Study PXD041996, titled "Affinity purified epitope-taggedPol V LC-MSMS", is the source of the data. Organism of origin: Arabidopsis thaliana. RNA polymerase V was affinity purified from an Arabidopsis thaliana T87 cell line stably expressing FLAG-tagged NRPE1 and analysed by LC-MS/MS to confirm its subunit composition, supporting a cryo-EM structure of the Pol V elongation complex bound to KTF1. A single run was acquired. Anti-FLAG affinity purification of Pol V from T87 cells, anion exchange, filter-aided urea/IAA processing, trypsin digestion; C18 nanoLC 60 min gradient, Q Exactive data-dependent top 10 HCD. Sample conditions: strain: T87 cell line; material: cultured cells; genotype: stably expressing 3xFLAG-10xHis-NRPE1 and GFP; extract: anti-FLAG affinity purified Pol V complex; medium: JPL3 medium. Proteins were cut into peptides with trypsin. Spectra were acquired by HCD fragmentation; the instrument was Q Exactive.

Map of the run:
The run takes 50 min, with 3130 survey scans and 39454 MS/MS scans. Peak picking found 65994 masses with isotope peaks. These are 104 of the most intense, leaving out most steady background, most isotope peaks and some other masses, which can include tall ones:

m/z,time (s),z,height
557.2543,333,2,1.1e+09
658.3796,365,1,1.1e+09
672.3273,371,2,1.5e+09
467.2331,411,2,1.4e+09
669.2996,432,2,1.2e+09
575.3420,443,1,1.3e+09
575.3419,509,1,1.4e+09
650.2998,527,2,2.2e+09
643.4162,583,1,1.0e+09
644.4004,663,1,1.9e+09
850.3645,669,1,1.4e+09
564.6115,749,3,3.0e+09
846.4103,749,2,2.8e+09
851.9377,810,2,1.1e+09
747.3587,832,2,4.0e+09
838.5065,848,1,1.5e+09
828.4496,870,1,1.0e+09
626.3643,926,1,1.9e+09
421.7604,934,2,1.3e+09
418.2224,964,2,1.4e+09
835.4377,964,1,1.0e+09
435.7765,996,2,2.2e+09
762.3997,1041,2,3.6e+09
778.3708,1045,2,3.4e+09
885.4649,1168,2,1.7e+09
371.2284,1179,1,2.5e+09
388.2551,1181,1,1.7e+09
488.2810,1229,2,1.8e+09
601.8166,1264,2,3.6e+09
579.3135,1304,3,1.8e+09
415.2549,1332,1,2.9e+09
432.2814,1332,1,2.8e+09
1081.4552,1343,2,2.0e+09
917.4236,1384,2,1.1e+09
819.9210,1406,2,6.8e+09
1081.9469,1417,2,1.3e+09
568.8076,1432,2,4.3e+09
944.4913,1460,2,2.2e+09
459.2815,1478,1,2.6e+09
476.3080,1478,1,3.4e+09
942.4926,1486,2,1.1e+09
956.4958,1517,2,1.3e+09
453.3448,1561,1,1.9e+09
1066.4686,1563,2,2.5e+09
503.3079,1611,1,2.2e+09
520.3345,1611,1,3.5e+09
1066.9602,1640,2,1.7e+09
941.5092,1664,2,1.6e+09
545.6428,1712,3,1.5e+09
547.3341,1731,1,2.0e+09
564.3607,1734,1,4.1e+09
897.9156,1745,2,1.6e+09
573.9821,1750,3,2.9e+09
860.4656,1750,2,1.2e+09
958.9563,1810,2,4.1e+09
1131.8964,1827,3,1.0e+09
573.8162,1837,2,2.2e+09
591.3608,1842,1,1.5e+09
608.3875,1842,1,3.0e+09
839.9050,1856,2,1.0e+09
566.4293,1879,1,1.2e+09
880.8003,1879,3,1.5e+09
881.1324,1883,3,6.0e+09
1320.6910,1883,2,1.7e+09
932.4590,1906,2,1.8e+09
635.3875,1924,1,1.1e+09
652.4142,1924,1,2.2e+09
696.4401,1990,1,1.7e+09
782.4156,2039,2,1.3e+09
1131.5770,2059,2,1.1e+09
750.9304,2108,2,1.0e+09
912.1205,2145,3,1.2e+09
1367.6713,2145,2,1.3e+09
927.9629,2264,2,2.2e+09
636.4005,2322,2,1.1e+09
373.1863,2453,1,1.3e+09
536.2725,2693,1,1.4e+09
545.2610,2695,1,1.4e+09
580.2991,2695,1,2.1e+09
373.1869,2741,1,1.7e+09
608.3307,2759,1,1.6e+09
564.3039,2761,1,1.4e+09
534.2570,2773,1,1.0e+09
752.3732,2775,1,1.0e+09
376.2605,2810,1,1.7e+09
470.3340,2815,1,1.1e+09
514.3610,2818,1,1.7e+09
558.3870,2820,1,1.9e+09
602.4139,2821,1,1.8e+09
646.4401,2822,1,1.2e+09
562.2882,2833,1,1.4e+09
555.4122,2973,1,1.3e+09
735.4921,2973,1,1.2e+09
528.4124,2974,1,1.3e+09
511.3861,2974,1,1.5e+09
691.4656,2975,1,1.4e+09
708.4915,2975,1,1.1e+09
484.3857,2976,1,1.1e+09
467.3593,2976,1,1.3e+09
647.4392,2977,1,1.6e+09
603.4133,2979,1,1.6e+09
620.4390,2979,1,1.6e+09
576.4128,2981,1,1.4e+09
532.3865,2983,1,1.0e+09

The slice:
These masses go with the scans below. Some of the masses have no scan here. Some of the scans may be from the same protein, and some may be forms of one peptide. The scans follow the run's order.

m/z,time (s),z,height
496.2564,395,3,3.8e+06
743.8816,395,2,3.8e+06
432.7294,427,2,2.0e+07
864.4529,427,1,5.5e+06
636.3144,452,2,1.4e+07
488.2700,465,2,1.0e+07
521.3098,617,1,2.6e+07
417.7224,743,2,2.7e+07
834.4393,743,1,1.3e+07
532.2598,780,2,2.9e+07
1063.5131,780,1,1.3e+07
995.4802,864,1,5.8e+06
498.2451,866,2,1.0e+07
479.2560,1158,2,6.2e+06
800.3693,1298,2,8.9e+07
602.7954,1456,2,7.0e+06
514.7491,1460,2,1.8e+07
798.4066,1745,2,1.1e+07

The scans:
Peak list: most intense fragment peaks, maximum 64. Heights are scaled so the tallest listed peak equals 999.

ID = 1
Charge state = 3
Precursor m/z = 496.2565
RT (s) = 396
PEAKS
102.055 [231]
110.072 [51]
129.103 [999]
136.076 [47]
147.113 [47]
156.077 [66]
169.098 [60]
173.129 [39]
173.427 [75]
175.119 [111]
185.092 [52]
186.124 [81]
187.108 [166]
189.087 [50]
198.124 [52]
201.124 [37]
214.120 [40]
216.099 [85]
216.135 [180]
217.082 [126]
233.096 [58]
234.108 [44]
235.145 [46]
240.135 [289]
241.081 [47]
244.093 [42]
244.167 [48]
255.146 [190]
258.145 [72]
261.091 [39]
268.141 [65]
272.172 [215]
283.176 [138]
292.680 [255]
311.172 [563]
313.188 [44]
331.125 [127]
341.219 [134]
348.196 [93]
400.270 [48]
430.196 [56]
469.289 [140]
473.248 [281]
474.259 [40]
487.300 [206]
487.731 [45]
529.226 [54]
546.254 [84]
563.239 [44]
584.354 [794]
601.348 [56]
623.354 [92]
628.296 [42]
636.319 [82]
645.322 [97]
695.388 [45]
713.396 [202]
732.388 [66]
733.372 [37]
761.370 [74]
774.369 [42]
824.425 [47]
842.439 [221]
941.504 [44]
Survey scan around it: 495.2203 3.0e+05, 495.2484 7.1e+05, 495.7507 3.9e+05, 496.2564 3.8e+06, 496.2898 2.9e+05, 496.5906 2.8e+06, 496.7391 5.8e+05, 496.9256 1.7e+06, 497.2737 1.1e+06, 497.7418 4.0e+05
What it could be:
1) SKSENVEEPSKPR	good
Identified fragments:
- imm(E), 102.055
- y1, 175.119
- int. PS, 185.092
- int. NV-CO, 186.124
- int. SE-CO, 189.087
- b2-H2O, 198.124
- int. NV, 214.120
- int. EN-CO, 216.099
- b2, 216.135
- int. SE, 217.082
- y4-H2O^2, 235.145
- int. EN, 244.093
- y2-NH3, 255.146
- y2, 272.172
- y5^2, 292.680
- int. PSK, 313.188
- int. SEN, 331.125
- y6-H2O^2, 348.196
- y3, 400.270
- int. SENV, 430.196
- y4-H2O, 469.289
- y4, 487.300
- b5-NH3, 529.226
- b5, 546.254
- y5, 584.354
- b6-NH3, 628.296
- y11^2, 636.319
- b6, 645.322
- y6-H2O, 695.388
- y6, 713.396
- b7, 774.369
- y7-H2O, 824.425
- y7, 842.439
- y8, 941.504

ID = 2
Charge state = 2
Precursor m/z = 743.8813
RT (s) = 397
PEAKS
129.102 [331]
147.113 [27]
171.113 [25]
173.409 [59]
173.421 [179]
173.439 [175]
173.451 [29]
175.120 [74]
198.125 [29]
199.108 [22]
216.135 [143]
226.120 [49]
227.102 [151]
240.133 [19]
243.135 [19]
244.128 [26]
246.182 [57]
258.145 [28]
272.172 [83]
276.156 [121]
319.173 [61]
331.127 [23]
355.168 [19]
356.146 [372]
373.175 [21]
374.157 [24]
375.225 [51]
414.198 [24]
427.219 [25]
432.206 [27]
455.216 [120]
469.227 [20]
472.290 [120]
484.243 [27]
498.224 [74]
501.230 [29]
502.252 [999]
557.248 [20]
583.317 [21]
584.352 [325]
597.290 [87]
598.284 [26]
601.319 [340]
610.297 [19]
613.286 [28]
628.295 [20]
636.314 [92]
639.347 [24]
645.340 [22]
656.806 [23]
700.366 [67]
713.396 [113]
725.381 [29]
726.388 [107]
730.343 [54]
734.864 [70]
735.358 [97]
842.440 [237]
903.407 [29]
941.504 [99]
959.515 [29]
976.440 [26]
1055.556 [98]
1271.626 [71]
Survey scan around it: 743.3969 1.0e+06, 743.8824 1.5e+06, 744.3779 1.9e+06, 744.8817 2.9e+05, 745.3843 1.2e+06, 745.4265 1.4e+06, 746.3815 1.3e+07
The same neutral mass as scan 1, in a different charge state and at about the same time. Recurring here: that scan's b2, y1, y2, y5, y6, y7, y8 and y11^2.
What it could be:
1) SKSENVEEPSKPR	firm
Identified fragments:
- y1, 175.120
- b2-H2O, 198.125
- b2-NH3, 199.108
- b2, 216.135
- y2, 272.172
- int. SEN, 331.127
- int. EEP, 356.146
- b4-H2O, 414.198
- b4, 432.206
- int. VEEP, 455.216
- y5, 584.352
- b6-NH3, 628.295
- y11^2, 636.314
- y12^2, 700.366
- y6, 713.396
- parent-NH3^2, 735.358
- y7, 842.440
- b8, 903.407
- y8, 941.504
- y9, 1055.556
- y11, 1271.626

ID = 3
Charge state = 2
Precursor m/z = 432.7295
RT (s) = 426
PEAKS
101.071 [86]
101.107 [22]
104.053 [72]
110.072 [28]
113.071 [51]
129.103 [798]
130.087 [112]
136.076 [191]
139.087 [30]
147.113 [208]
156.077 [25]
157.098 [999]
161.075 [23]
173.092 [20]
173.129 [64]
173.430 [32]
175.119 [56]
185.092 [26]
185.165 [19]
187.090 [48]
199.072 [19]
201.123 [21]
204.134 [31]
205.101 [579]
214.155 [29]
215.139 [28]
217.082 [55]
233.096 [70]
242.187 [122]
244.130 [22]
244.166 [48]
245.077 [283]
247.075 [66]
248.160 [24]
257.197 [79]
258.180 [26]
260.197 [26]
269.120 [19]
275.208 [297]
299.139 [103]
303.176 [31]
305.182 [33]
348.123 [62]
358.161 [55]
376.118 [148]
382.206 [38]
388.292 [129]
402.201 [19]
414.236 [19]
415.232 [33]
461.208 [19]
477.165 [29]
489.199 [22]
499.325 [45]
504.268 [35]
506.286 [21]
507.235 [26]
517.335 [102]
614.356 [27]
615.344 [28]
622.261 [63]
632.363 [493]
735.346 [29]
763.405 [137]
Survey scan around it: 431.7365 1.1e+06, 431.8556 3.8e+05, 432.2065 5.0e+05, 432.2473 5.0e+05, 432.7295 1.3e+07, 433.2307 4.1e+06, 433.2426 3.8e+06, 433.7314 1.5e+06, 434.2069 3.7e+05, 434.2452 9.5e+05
What it could be:
1) TMDEIKK	firm
Identified fragments:
- imm(K), 101.107
- imm(M), 104.053
- y1-H2O, 129.103
- y1-NH3, 130.087
- y1, 147.113
- a2, 205.101
- b2, 233.096
- y2-H2O, 257.197
- y2-NH3, 258.180
- y2, 275.208
- b3, 348.123
- int. DEI, 358.161
- int. MDE, 376.118
- y6^2, 382.206
- y3, 388.292
- b4, 477.165
- int. MDEI, 489.199
- y4-H2O, 499.325
- y4, 517.335
- y5-H2O, 614.356
- y5, 632.363
- y6, 763.405

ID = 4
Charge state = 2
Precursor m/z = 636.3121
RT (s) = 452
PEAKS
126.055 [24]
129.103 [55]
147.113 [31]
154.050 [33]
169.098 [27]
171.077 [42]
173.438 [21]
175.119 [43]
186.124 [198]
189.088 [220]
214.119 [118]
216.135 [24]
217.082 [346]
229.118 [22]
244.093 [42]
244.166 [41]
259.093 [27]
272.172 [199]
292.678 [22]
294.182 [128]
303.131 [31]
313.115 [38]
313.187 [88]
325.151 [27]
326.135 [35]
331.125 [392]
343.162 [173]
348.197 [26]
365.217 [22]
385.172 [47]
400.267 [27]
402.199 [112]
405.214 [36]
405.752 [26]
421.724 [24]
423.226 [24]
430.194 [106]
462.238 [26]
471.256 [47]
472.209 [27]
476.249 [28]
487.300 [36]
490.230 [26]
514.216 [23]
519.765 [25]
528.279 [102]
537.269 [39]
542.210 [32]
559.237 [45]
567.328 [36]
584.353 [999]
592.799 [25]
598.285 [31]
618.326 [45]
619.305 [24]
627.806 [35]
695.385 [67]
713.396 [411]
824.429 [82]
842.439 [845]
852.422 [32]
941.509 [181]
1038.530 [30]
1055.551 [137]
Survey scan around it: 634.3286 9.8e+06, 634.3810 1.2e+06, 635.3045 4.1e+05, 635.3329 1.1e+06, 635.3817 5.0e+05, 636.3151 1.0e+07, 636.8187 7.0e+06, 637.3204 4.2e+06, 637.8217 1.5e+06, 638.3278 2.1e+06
Relative to scan 1, the neutral mass is about 215.14 Da lighter. Shared peaks include scan 1's y2, y3, y4, y5, y5^2, y6, y7 and y8. Shifted by that mass: scan 1's b5 to 331.125 (b3 here), b6 to 430.194 (b4 here), b7 to 559.237 (b5 here).
What it could be:
1) SENVEEPSKPR	good
Identified fragments:
- y1, 175.119
- int. NV-CO, 186.124
- a2, 189.088
- int. NV, 214.119
- int. SK, 216.135
- b2, 217.082
- int. VE, 229.118
- int. EN, 244.093
- int. EE, 259.093
- y2, 272.172
- y5^2, 292.678
- a3, 303.131
- b3-H2O, 313.115
- int. PSK, 313.187
- int. ENV-H2O, 325.151
- b3, 331.125
- int. ENV, 343.162
- y6-H2O^2, 348.197
- y3, 400.267
- a4, 402.199
- y7^2, 421.724
- b4, 430.194
- y8^2, 471.256
- y4, 487.300
- y9-NH3^2, 519.765
- y9^2, 528.279
- b5-NH3, 542.210
- b5, 559.237
- y5-NH3, 567.328
- y5, 584.353
- y10^2, 592.799
- parent-NH3^2, 627.806
- y6-H2O, 695.385
- y6, 713.396
- y7-H2O, 824.429
- y7, 842.439
- y8, 941.509
- y9-NH3, 1038.530
- y9, 1055.551

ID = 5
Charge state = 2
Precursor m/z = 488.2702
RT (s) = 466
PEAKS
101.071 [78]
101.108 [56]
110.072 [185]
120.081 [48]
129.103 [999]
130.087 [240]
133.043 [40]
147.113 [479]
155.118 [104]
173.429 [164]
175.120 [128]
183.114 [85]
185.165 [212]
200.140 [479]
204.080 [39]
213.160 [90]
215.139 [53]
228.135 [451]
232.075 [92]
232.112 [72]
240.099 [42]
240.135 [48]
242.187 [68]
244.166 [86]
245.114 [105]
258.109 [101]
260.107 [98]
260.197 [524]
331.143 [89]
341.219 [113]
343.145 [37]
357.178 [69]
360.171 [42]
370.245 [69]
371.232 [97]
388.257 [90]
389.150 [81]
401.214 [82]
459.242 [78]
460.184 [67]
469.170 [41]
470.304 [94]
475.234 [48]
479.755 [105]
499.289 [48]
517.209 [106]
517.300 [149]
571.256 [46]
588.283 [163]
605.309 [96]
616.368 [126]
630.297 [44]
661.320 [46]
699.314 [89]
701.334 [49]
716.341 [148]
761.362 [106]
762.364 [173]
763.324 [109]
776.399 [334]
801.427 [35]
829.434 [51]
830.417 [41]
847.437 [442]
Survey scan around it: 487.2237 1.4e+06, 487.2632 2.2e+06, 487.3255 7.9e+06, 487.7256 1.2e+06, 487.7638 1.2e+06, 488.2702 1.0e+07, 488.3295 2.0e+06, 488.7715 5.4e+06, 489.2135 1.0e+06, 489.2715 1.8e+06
What it could be:
1) KAC[Carbamidomethyl]VEQLK	firm
Identified fragments:
- imm(Q), 101.071
- a1, 101.108
- y1-H2O, 129.103
- y1-NH3, 130.087
- imm(C(cam)), 133.043
- y1, 147.113
- b2-NH3, 183.114
- b2, 200.140
- int. AC[Carbamidomethyl]-CO, 204.080
- int. AC[Carbamidomethyl], 232.075
- int. C[Carbamidomethyl]V-CO, 232.112
- int. EQ-H2O, 240.099
- y2-H2O, 242.187
- int. EQ, 258.109
- int. C[Carbamidomethyl]V, 260.107
- y2, 260.197
- int. AC[Carbamidomethyl]V, 331.143
- b3-NH3, 343.145
- int. VEQ, 357.178
- b3, 360.171
- y3-H2O, 370.245
- y3-NH3, 371.232
- y3, 388.257
- int. C[Carbamidomethyl]VE, 389.150
- b4, 459.242
- int. AC[Carbamidomethyl]VE, 460.184
- parent-NH3^2, 479.755
- y4-H2O, 499.289
- int. C[Carbamidomethyl]VEQ, 517.209
- y4, 517.300
- b5-NH3, 571.256
- b5, 588.283
- y5, 616.368
- b6-NH3, 699.314
- b6, 716.341
- y6, 776.399
- a7, 801.427
- b7, 829.434
- y7-NH3, 830.417
- y7, 847.437

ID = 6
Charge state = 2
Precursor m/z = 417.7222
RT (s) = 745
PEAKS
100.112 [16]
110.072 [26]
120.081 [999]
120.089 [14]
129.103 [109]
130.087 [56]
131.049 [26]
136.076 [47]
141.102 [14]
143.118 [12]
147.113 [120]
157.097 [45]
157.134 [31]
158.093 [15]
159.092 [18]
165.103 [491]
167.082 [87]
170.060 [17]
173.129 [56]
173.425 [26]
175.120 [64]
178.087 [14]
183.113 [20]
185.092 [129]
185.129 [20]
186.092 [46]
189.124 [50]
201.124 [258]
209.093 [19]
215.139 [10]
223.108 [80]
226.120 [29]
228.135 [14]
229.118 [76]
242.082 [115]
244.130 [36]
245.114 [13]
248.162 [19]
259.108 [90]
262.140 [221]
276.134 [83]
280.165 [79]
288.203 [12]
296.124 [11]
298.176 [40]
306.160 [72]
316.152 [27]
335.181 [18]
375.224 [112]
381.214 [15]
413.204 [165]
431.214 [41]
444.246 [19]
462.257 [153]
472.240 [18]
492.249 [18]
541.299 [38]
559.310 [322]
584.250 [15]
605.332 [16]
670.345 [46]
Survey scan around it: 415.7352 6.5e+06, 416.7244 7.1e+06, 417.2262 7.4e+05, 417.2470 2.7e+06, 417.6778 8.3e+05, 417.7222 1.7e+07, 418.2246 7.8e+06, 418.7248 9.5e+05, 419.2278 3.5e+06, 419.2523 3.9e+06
What it could be:
1) FQPSLDK	good
Identified fragments:
- imm(F), 120.081
- y1-H2O, 129.103
- y1-NH3, 130.087
- y1, 147.113
- int. PS-CO, 157.097
- int. PS-H2O, 167.082
- int. SL-CO, 173.129
- int. SL-H2O, 183.113
- int. PS, 185.092
- int. SL, 201.124
- int. QP, 226.120
- int. LD, 229.118
- y2-H2O, 244.130
- y2-NH3, 245.114
- b2-NH3, 259.108
- y2, 262.140
- b2, 276.134
- int. PSL-H2O, 280.165
- int. PSL, 298.176
- int. SLD, 316.152
- y6-H2O^2, 335.181
- y3, 375.224
- int. PSLD, 413.204
- y4-H2O, 444.246
- y4, 462.257
- y5-H2O, 541.299
- y5, 559.310
- y6-NH3, 670.345

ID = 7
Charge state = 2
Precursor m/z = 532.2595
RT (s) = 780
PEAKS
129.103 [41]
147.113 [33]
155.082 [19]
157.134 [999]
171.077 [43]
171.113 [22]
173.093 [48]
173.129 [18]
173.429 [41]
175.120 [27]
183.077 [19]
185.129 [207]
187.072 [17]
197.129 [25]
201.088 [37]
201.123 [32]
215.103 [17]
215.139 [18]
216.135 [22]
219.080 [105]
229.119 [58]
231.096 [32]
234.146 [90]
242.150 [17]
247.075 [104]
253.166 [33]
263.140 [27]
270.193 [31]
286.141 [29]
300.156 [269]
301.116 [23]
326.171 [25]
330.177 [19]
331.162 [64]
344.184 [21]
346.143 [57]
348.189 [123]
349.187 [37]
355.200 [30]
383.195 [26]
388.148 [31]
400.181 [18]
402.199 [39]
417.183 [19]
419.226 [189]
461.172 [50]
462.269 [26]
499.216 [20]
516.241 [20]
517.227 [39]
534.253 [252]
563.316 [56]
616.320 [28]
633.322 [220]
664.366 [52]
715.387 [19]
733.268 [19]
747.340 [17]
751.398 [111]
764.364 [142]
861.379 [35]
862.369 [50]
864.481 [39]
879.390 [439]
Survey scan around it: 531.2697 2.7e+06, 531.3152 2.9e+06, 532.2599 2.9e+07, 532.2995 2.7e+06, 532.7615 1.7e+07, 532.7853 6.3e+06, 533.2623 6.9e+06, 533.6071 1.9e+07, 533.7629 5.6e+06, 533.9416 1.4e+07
What it could be:
1) AIDMVDANSK	firm
Identified fragments:
- y1-H2O, 129.103
- y1, 147.113
- a2, 157.134
- b2, 185.129
- int. DA, 187.072
- int. ID-CO, 201.123
- int. VD, 215.103
- y2-H2O, 216.135
- int. DM-CO, 219.080
- int. ID, 229.119
- y2, 234.146
- int. DM, 247.075
- int. VDA, 286.141
- b3, 300.156
- int. DAN, 301.116
- y3-H2O, 330.177
- y3-NH3, 331.162
- int. DMV, 346.143
- y3, 348.189
- int. DANS, 388.148
- int. VDAN, 400.181
- y4-NH3, 402.199
- int. MVDA, 417.183
- y4, 419.226
- int. DMVD, 461.172
- y5-H2O, 516.241
- y5-NH3, 517.227
- y5, 534.253
- y6, 633.322
- y7-NH3, 747.340
- y7, 764.364
- y8-H2O, 861.379
- y8-NH3, 862.369
- y8, 879.390

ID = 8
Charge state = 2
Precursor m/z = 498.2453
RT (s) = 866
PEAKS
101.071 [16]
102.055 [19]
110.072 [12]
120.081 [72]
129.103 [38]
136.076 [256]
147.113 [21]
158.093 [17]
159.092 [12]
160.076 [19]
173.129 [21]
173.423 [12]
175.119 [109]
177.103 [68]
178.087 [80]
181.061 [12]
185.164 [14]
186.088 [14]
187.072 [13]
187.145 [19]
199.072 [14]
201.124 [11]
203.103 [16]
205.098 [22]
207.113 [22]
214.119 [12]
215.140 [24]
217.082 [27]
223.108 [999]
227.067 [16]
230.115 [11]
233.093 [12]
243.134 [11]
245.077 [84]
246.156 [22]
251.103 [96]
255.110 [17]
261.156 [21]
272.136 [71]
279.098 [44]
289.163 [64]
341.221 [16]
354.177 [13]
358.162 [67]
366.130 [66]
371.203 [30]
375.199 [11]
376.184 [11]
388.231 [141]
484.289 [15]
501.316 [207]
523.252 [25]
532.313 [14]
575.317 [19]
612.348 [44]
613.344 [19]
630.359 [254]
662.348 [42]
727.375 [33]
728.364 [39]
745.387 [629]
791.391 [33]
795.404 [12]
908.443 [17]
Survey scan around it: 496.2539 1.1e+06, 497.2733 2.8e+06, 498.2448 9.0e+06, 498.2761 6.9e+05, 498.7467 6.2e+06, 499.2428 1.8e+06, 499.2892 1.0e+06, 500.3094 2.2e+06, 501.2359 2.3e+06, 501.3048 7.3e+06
What it could be:
1) GFESSIEAR	good
Identified fragments:
- imm(E), 102.055
- imm(F), 120.081
- y1-NH3, 158.093
- y1, 175.119
- a2, 177.103
- b2, 205.098
- y2, 246.156
- y3, 375.199
- y5, 575.317
- y6, 662.348
- y7, 791.391

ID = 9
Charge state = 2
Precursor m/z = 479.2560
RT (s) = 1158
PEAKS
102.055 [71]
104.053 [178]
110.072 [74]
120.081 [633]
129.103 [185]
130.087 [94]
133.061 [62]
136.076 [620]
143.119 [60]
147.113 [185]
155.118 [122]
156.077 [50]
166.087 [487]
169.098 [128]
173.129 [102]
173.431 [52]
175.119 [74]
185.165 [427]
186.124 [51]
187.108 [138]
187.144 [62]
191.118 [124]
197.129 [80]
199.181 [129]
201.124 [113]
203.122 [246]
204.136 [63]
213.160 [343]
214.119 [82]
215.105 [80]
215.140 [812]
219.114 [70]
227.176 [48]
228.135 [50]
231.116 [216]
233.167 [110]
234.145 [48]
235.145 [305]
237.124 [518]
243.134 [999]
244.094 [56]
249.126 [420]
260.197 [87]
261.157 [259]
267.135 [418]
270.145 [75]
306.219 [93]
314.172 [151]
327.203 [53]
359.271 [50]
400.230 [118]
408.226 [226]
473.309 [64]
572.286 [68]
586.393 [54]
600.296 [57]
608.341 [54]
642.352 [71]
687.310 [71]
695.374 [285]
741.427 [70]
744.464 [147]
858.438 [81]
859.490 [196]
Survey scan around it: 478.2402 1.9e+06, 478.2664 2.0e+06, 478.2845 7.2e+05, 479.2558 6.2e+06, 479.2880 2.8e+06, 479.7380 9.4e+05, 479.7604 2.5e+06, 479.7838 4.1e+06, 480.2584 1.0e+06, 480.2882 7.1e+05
What it could be:
1) VYSSIFGGK	firm
Identified fragments:
- imm(F), 120.081
- y1-H2O, 129.103
- y1-NH3, 130.087
- imm(Y), 136.076
- y1, 147.113
- y2-H2O, 186.124
- y2-NH3, 187.108
- y2, 204.136
- a2, 235.145
- y3, 261.157
- y4, 408.226
- y6, 608.341
- y7, 695.374
- y8, 858.438

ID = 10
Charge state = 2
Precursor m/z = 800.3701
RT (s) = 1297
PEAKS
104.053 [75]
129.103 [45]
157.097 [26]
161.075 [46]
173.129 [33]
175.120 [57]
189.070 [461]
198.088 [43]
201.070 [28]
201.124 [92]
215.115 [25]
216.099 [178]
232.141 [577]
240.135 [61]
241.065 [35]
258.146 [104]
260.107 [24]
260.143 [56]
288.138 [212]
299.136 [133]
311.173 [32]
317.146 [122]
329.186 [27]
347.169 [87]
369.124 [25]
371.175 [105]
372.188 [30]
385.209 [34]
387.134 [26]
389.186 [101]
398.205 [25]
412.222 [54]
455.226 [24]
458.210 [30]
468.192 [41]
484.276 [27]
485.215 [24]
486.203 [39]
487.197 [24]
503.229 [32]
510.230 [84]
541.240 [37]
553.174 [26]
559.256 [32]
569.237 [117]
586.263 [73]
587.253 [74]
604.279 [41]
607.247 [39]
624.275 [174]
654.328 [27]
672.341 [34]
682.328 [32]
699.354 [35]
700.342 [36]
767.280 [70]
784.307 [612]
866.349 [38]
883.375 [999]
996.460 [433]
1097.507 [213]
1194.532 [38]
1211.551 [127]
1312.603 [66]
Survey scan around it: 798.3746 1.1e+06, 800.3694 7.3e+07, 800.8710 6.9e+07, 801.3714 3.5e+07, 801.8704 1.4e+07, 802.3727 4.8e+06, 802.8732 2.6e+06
What it could be:
1) MGVTNTIVC[Carbamidomethyl]NYDGR	firm
Identified fragments:
- imm(M), 104.053
- int. GV-CO, 129.103
- int. GV, 157.097
- a2, 161.075
- int. VT-CO, 173.129
- y1, 175.120
- b2, 189.070
- int. TN-H2O, 198.088
- int. VT, 201.124
- y2-NH3, 215.115
- int. TN, 216.099
- y2, 232.141
- int. GVT-H2O, 240.135
- int. GVT, 258.146
- int. VC[Carbamidomethyl], 260.107
- a3, 260.143
- b3, 288.138
- int. TNT-H2O, 299.136
- int. TNT, 317.146
- y3, 347.169
- b4-H2O, 371.175
- int. GVTN, 372.188
- b4, 389.186
- b5-H2O, 485.215
- b5-NH3, 486.203
- b5, 503.229
- y4, 510.230
- int. C[Carbamidomethyl]NYD, 553.174
- b6-H2O, 586.263
- b6-NH3, 587.253
- b6, 604.279
- y5-NH3, 607.247
- y5, 624.275
- b7-H2O, 699.354
- b7-NH3, 700.342
- y6-NH3, 767.280
- y6, 784.307
- y7-NH3, 866.349
- y7, 883.375
- y8, 996.460
- y9, 1097.507
- y10-NH3, 1194.532
- y10, 1211.551
- y11, 1312.603

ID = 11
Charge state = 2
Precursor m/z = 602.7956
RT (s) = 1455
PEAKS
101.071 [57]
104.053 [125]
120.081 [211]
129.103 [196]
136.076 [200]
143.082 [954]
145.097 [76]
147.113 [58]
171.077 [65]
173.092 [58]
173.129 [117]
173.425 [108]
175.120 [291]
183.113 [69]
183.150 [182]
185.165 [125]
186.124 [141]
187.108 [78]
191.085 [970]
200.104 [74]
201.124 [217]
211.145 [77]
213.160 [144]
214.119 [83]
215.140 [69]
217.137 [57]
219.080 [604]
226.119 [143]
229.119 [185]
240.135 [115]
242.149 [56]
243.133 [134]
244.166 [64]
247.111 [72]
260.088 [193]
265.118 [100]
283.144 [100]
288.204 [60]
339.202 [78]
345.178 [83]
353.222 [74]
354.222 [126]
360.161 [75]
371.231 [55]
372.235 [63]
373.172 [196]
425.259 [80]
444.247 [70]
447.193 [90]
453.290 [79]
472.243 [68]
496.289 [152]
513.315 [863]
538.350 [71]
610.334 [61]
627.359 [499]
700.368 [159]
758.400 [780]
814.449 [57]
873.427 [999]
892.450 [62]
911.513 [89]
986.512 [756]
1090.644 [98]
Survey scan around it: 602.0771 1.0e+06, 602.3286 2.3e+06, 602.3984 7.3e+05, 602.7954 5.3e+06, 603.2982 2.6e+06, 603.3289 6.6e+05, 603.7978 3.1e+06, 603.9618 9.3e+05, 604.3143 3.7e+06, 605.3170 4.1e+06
What it could be:
1) SMLDMNPQLR	firm
Identified fragments:
- imm(Q), 101.071
- imm(M), 104.053
- y1, 175.120
- a2, 191.085
- int. LD-CO, 201.124
- b2, 219.080
- int. PQ, 226.119
- int. LD, 229.119
- int. QL, 242.149
- y2, 288.204
- int. PQL, 339.202
- int. MLD, 360.161
- b4, 447.193
- y4-NH3, 496.289
- y4, 513.315
- y5-NH3, 610.334
- y5, 627.359
- y6, 758.400
- y7, 873.427
- y8, 986.512

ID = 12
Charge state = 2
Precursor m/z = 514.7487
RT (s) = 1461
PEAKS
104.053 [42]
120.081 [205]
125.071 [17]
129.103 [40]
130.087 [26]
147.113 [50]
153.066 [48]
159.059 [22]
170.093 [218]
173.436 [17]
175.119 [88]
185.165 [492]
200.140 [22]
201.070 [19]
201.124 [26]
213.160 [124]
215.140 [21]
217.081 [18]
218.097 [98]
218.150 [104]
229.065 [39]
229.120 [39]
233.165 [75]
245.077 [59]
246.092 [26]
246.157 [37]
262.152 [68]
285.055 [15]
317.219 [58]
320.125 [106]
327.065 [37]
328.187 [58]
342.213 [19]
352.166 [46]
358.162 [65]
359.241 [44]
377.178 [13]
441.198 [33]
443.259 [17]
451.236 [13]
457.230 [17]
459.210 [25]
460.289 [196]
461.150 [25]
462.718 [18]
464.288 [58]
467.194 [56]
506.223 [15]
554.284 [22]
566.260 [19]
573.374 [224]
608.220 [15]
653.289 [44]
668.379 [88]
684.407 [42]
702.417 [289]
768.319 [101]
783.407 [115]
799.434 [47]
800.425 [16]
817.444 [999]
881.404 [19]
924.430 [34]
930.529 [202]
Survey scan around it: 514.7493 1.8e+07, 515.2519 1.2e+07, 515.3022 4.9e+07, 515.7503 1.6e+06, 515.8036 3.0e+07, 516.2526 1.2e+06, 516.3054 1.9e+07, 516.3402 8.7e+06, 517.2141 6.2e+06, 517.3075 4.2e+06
What it could be:
1) NMDGFFVAK	good
Identified fragments:
- imm(M), 104.053
- imm(F), 120.081
- y1-H2O, 129.103
- y1-NH3, 130.087
- y1, 147.113
- y2-H2O, 200.140
- y2-NH3, 201.124
- a2, 218.097
- y2, 218.150
- b2-NH3, 229.065
- b2, 246.092
- y3, 317.219
- y4, 464.288
- y6, 668.379
- y7, 783.407

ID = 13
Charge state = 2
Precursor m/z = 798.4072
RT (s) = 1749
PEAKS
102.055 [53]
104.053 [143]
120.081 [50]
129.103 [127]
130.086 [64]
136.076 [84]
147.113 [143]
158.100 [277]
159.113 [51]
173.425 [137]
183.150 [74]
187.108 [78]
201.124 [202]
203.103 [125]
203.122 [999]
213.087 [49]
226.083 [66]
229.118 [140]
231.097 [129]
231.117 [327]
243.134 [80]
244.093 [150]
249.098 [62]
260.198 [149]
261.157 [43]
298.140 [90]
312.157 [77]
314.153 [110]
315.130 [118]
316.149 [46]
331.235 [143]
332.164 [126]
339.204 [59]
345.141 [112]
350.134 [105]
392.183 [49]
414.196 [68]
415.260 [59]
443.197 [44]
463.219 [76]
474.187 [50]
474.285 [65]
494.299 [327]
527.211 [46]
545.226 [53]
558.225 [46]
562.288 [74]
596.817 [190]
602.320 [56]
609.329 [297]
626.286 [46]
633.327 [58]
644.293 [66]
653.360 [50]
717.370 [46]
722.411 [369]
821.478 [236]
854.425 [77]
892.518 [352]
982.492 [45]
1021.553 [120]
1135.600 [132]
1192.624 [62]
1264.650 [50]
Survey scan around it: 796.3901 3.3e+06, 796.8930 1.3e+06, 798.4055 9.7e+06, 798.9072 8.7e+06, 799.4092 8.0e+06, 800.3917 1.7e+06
What it could be:
1) MVTENEAVIDYALK	firm
Identified fragments:
- imm(E), 102.055
- imm(M), 104.053
- y1-H2O, 129.103
- y1-NH3, 130.086
- imm(Y), 136.076
- y1, 147.113
- int. VT, 201.124
- int. TE-CO, 203.103
- a2, 203.122
- int. TE-H2O, 213.087
- int. EN-H2O, 226.083
- int. ID, 229.118
- int. TE, 231.097
- b2, 231.117
- int. EN, 244.093
- y2, 260.198
- b3-H2O, 314.153
- int. NEA, 315.130
- y3, 331.235
- b3, 332.164
- int. TEN, 345.141
- int. DYA, 350.134
- int. IDY, 392.183
- int. NEAV, 414.196
- b4-H2O, 443.197
- int. IDYA, 463.219
- int. TENE, 474.187
- y4, 494.299
- b5-NH3, 558.225
- y5, 609.329
- y6, 722.411
- y7, 821.478
- y8, 892.518
- y9, 1021.553
- y10, 1135.600
- y11, 1264.650

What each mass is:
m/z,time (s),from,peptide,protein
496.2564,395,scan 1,SKSENVEEPSKPR,NOP2A
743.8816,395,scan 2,SKSENVEEPSKPR,NOP2A
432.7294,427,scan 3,TMDEIKK,NOP2A
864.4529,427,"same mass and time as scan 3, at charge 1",TMDEIKK,NOP2A
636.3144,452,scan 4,SENVEEPSKPR,NOP2A
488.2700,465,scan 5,KAC[Carbamidomethyl]VEQLK,NOP2A
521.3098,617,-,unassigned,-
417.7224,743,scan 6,FQPSLDK,NOP2A
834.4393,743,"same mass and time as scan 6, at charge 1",FQPSLDK,NOP2A
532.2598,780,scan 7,AIDMVDANSK,NOP2A
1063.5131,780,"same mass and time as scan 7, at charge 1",AIDMVDANSK,NOP2A
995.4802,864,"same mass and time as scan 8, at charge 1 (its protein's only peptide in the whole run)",GFESSIEAR,CALS10 (rests on one peptide)
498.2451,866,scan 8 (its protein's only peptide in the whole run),GFESSIEAR,CALS10 (rests on one peptide)
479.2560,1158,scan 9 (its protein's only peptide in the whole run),VYSSIFGGK,ATP synthase mitochondrial F1 complex assembly factor 2 (A0A178U9M1) (rests on one peptide)
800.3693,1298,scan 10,MGVTNTIVC[Carbamidomethyl]NYDGR,NOP2A (or a close relative)
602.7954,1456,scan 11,SMLDMNPQLR,DSK2A
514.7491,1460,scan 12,NMDGFFVAK,NOP2A (or a close relative)
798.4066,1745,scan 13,MVTENEAVIDYALK,NOP2A

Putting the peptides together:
- Scans 1, 2, 3, 4, 5, 6, 7, 10, 12 and 13: 9 peptides of 25S rRNA (cytosine-C(5))-methyltransferase NOP2A (NOP2A, Q9FG73). These scans cover residues 239-246, 407-420, 457-463, 475-484, 497-510, 536-542, 552-560 and 638-650 of its 682 residues. 2 of the peptides could also come from a close relative.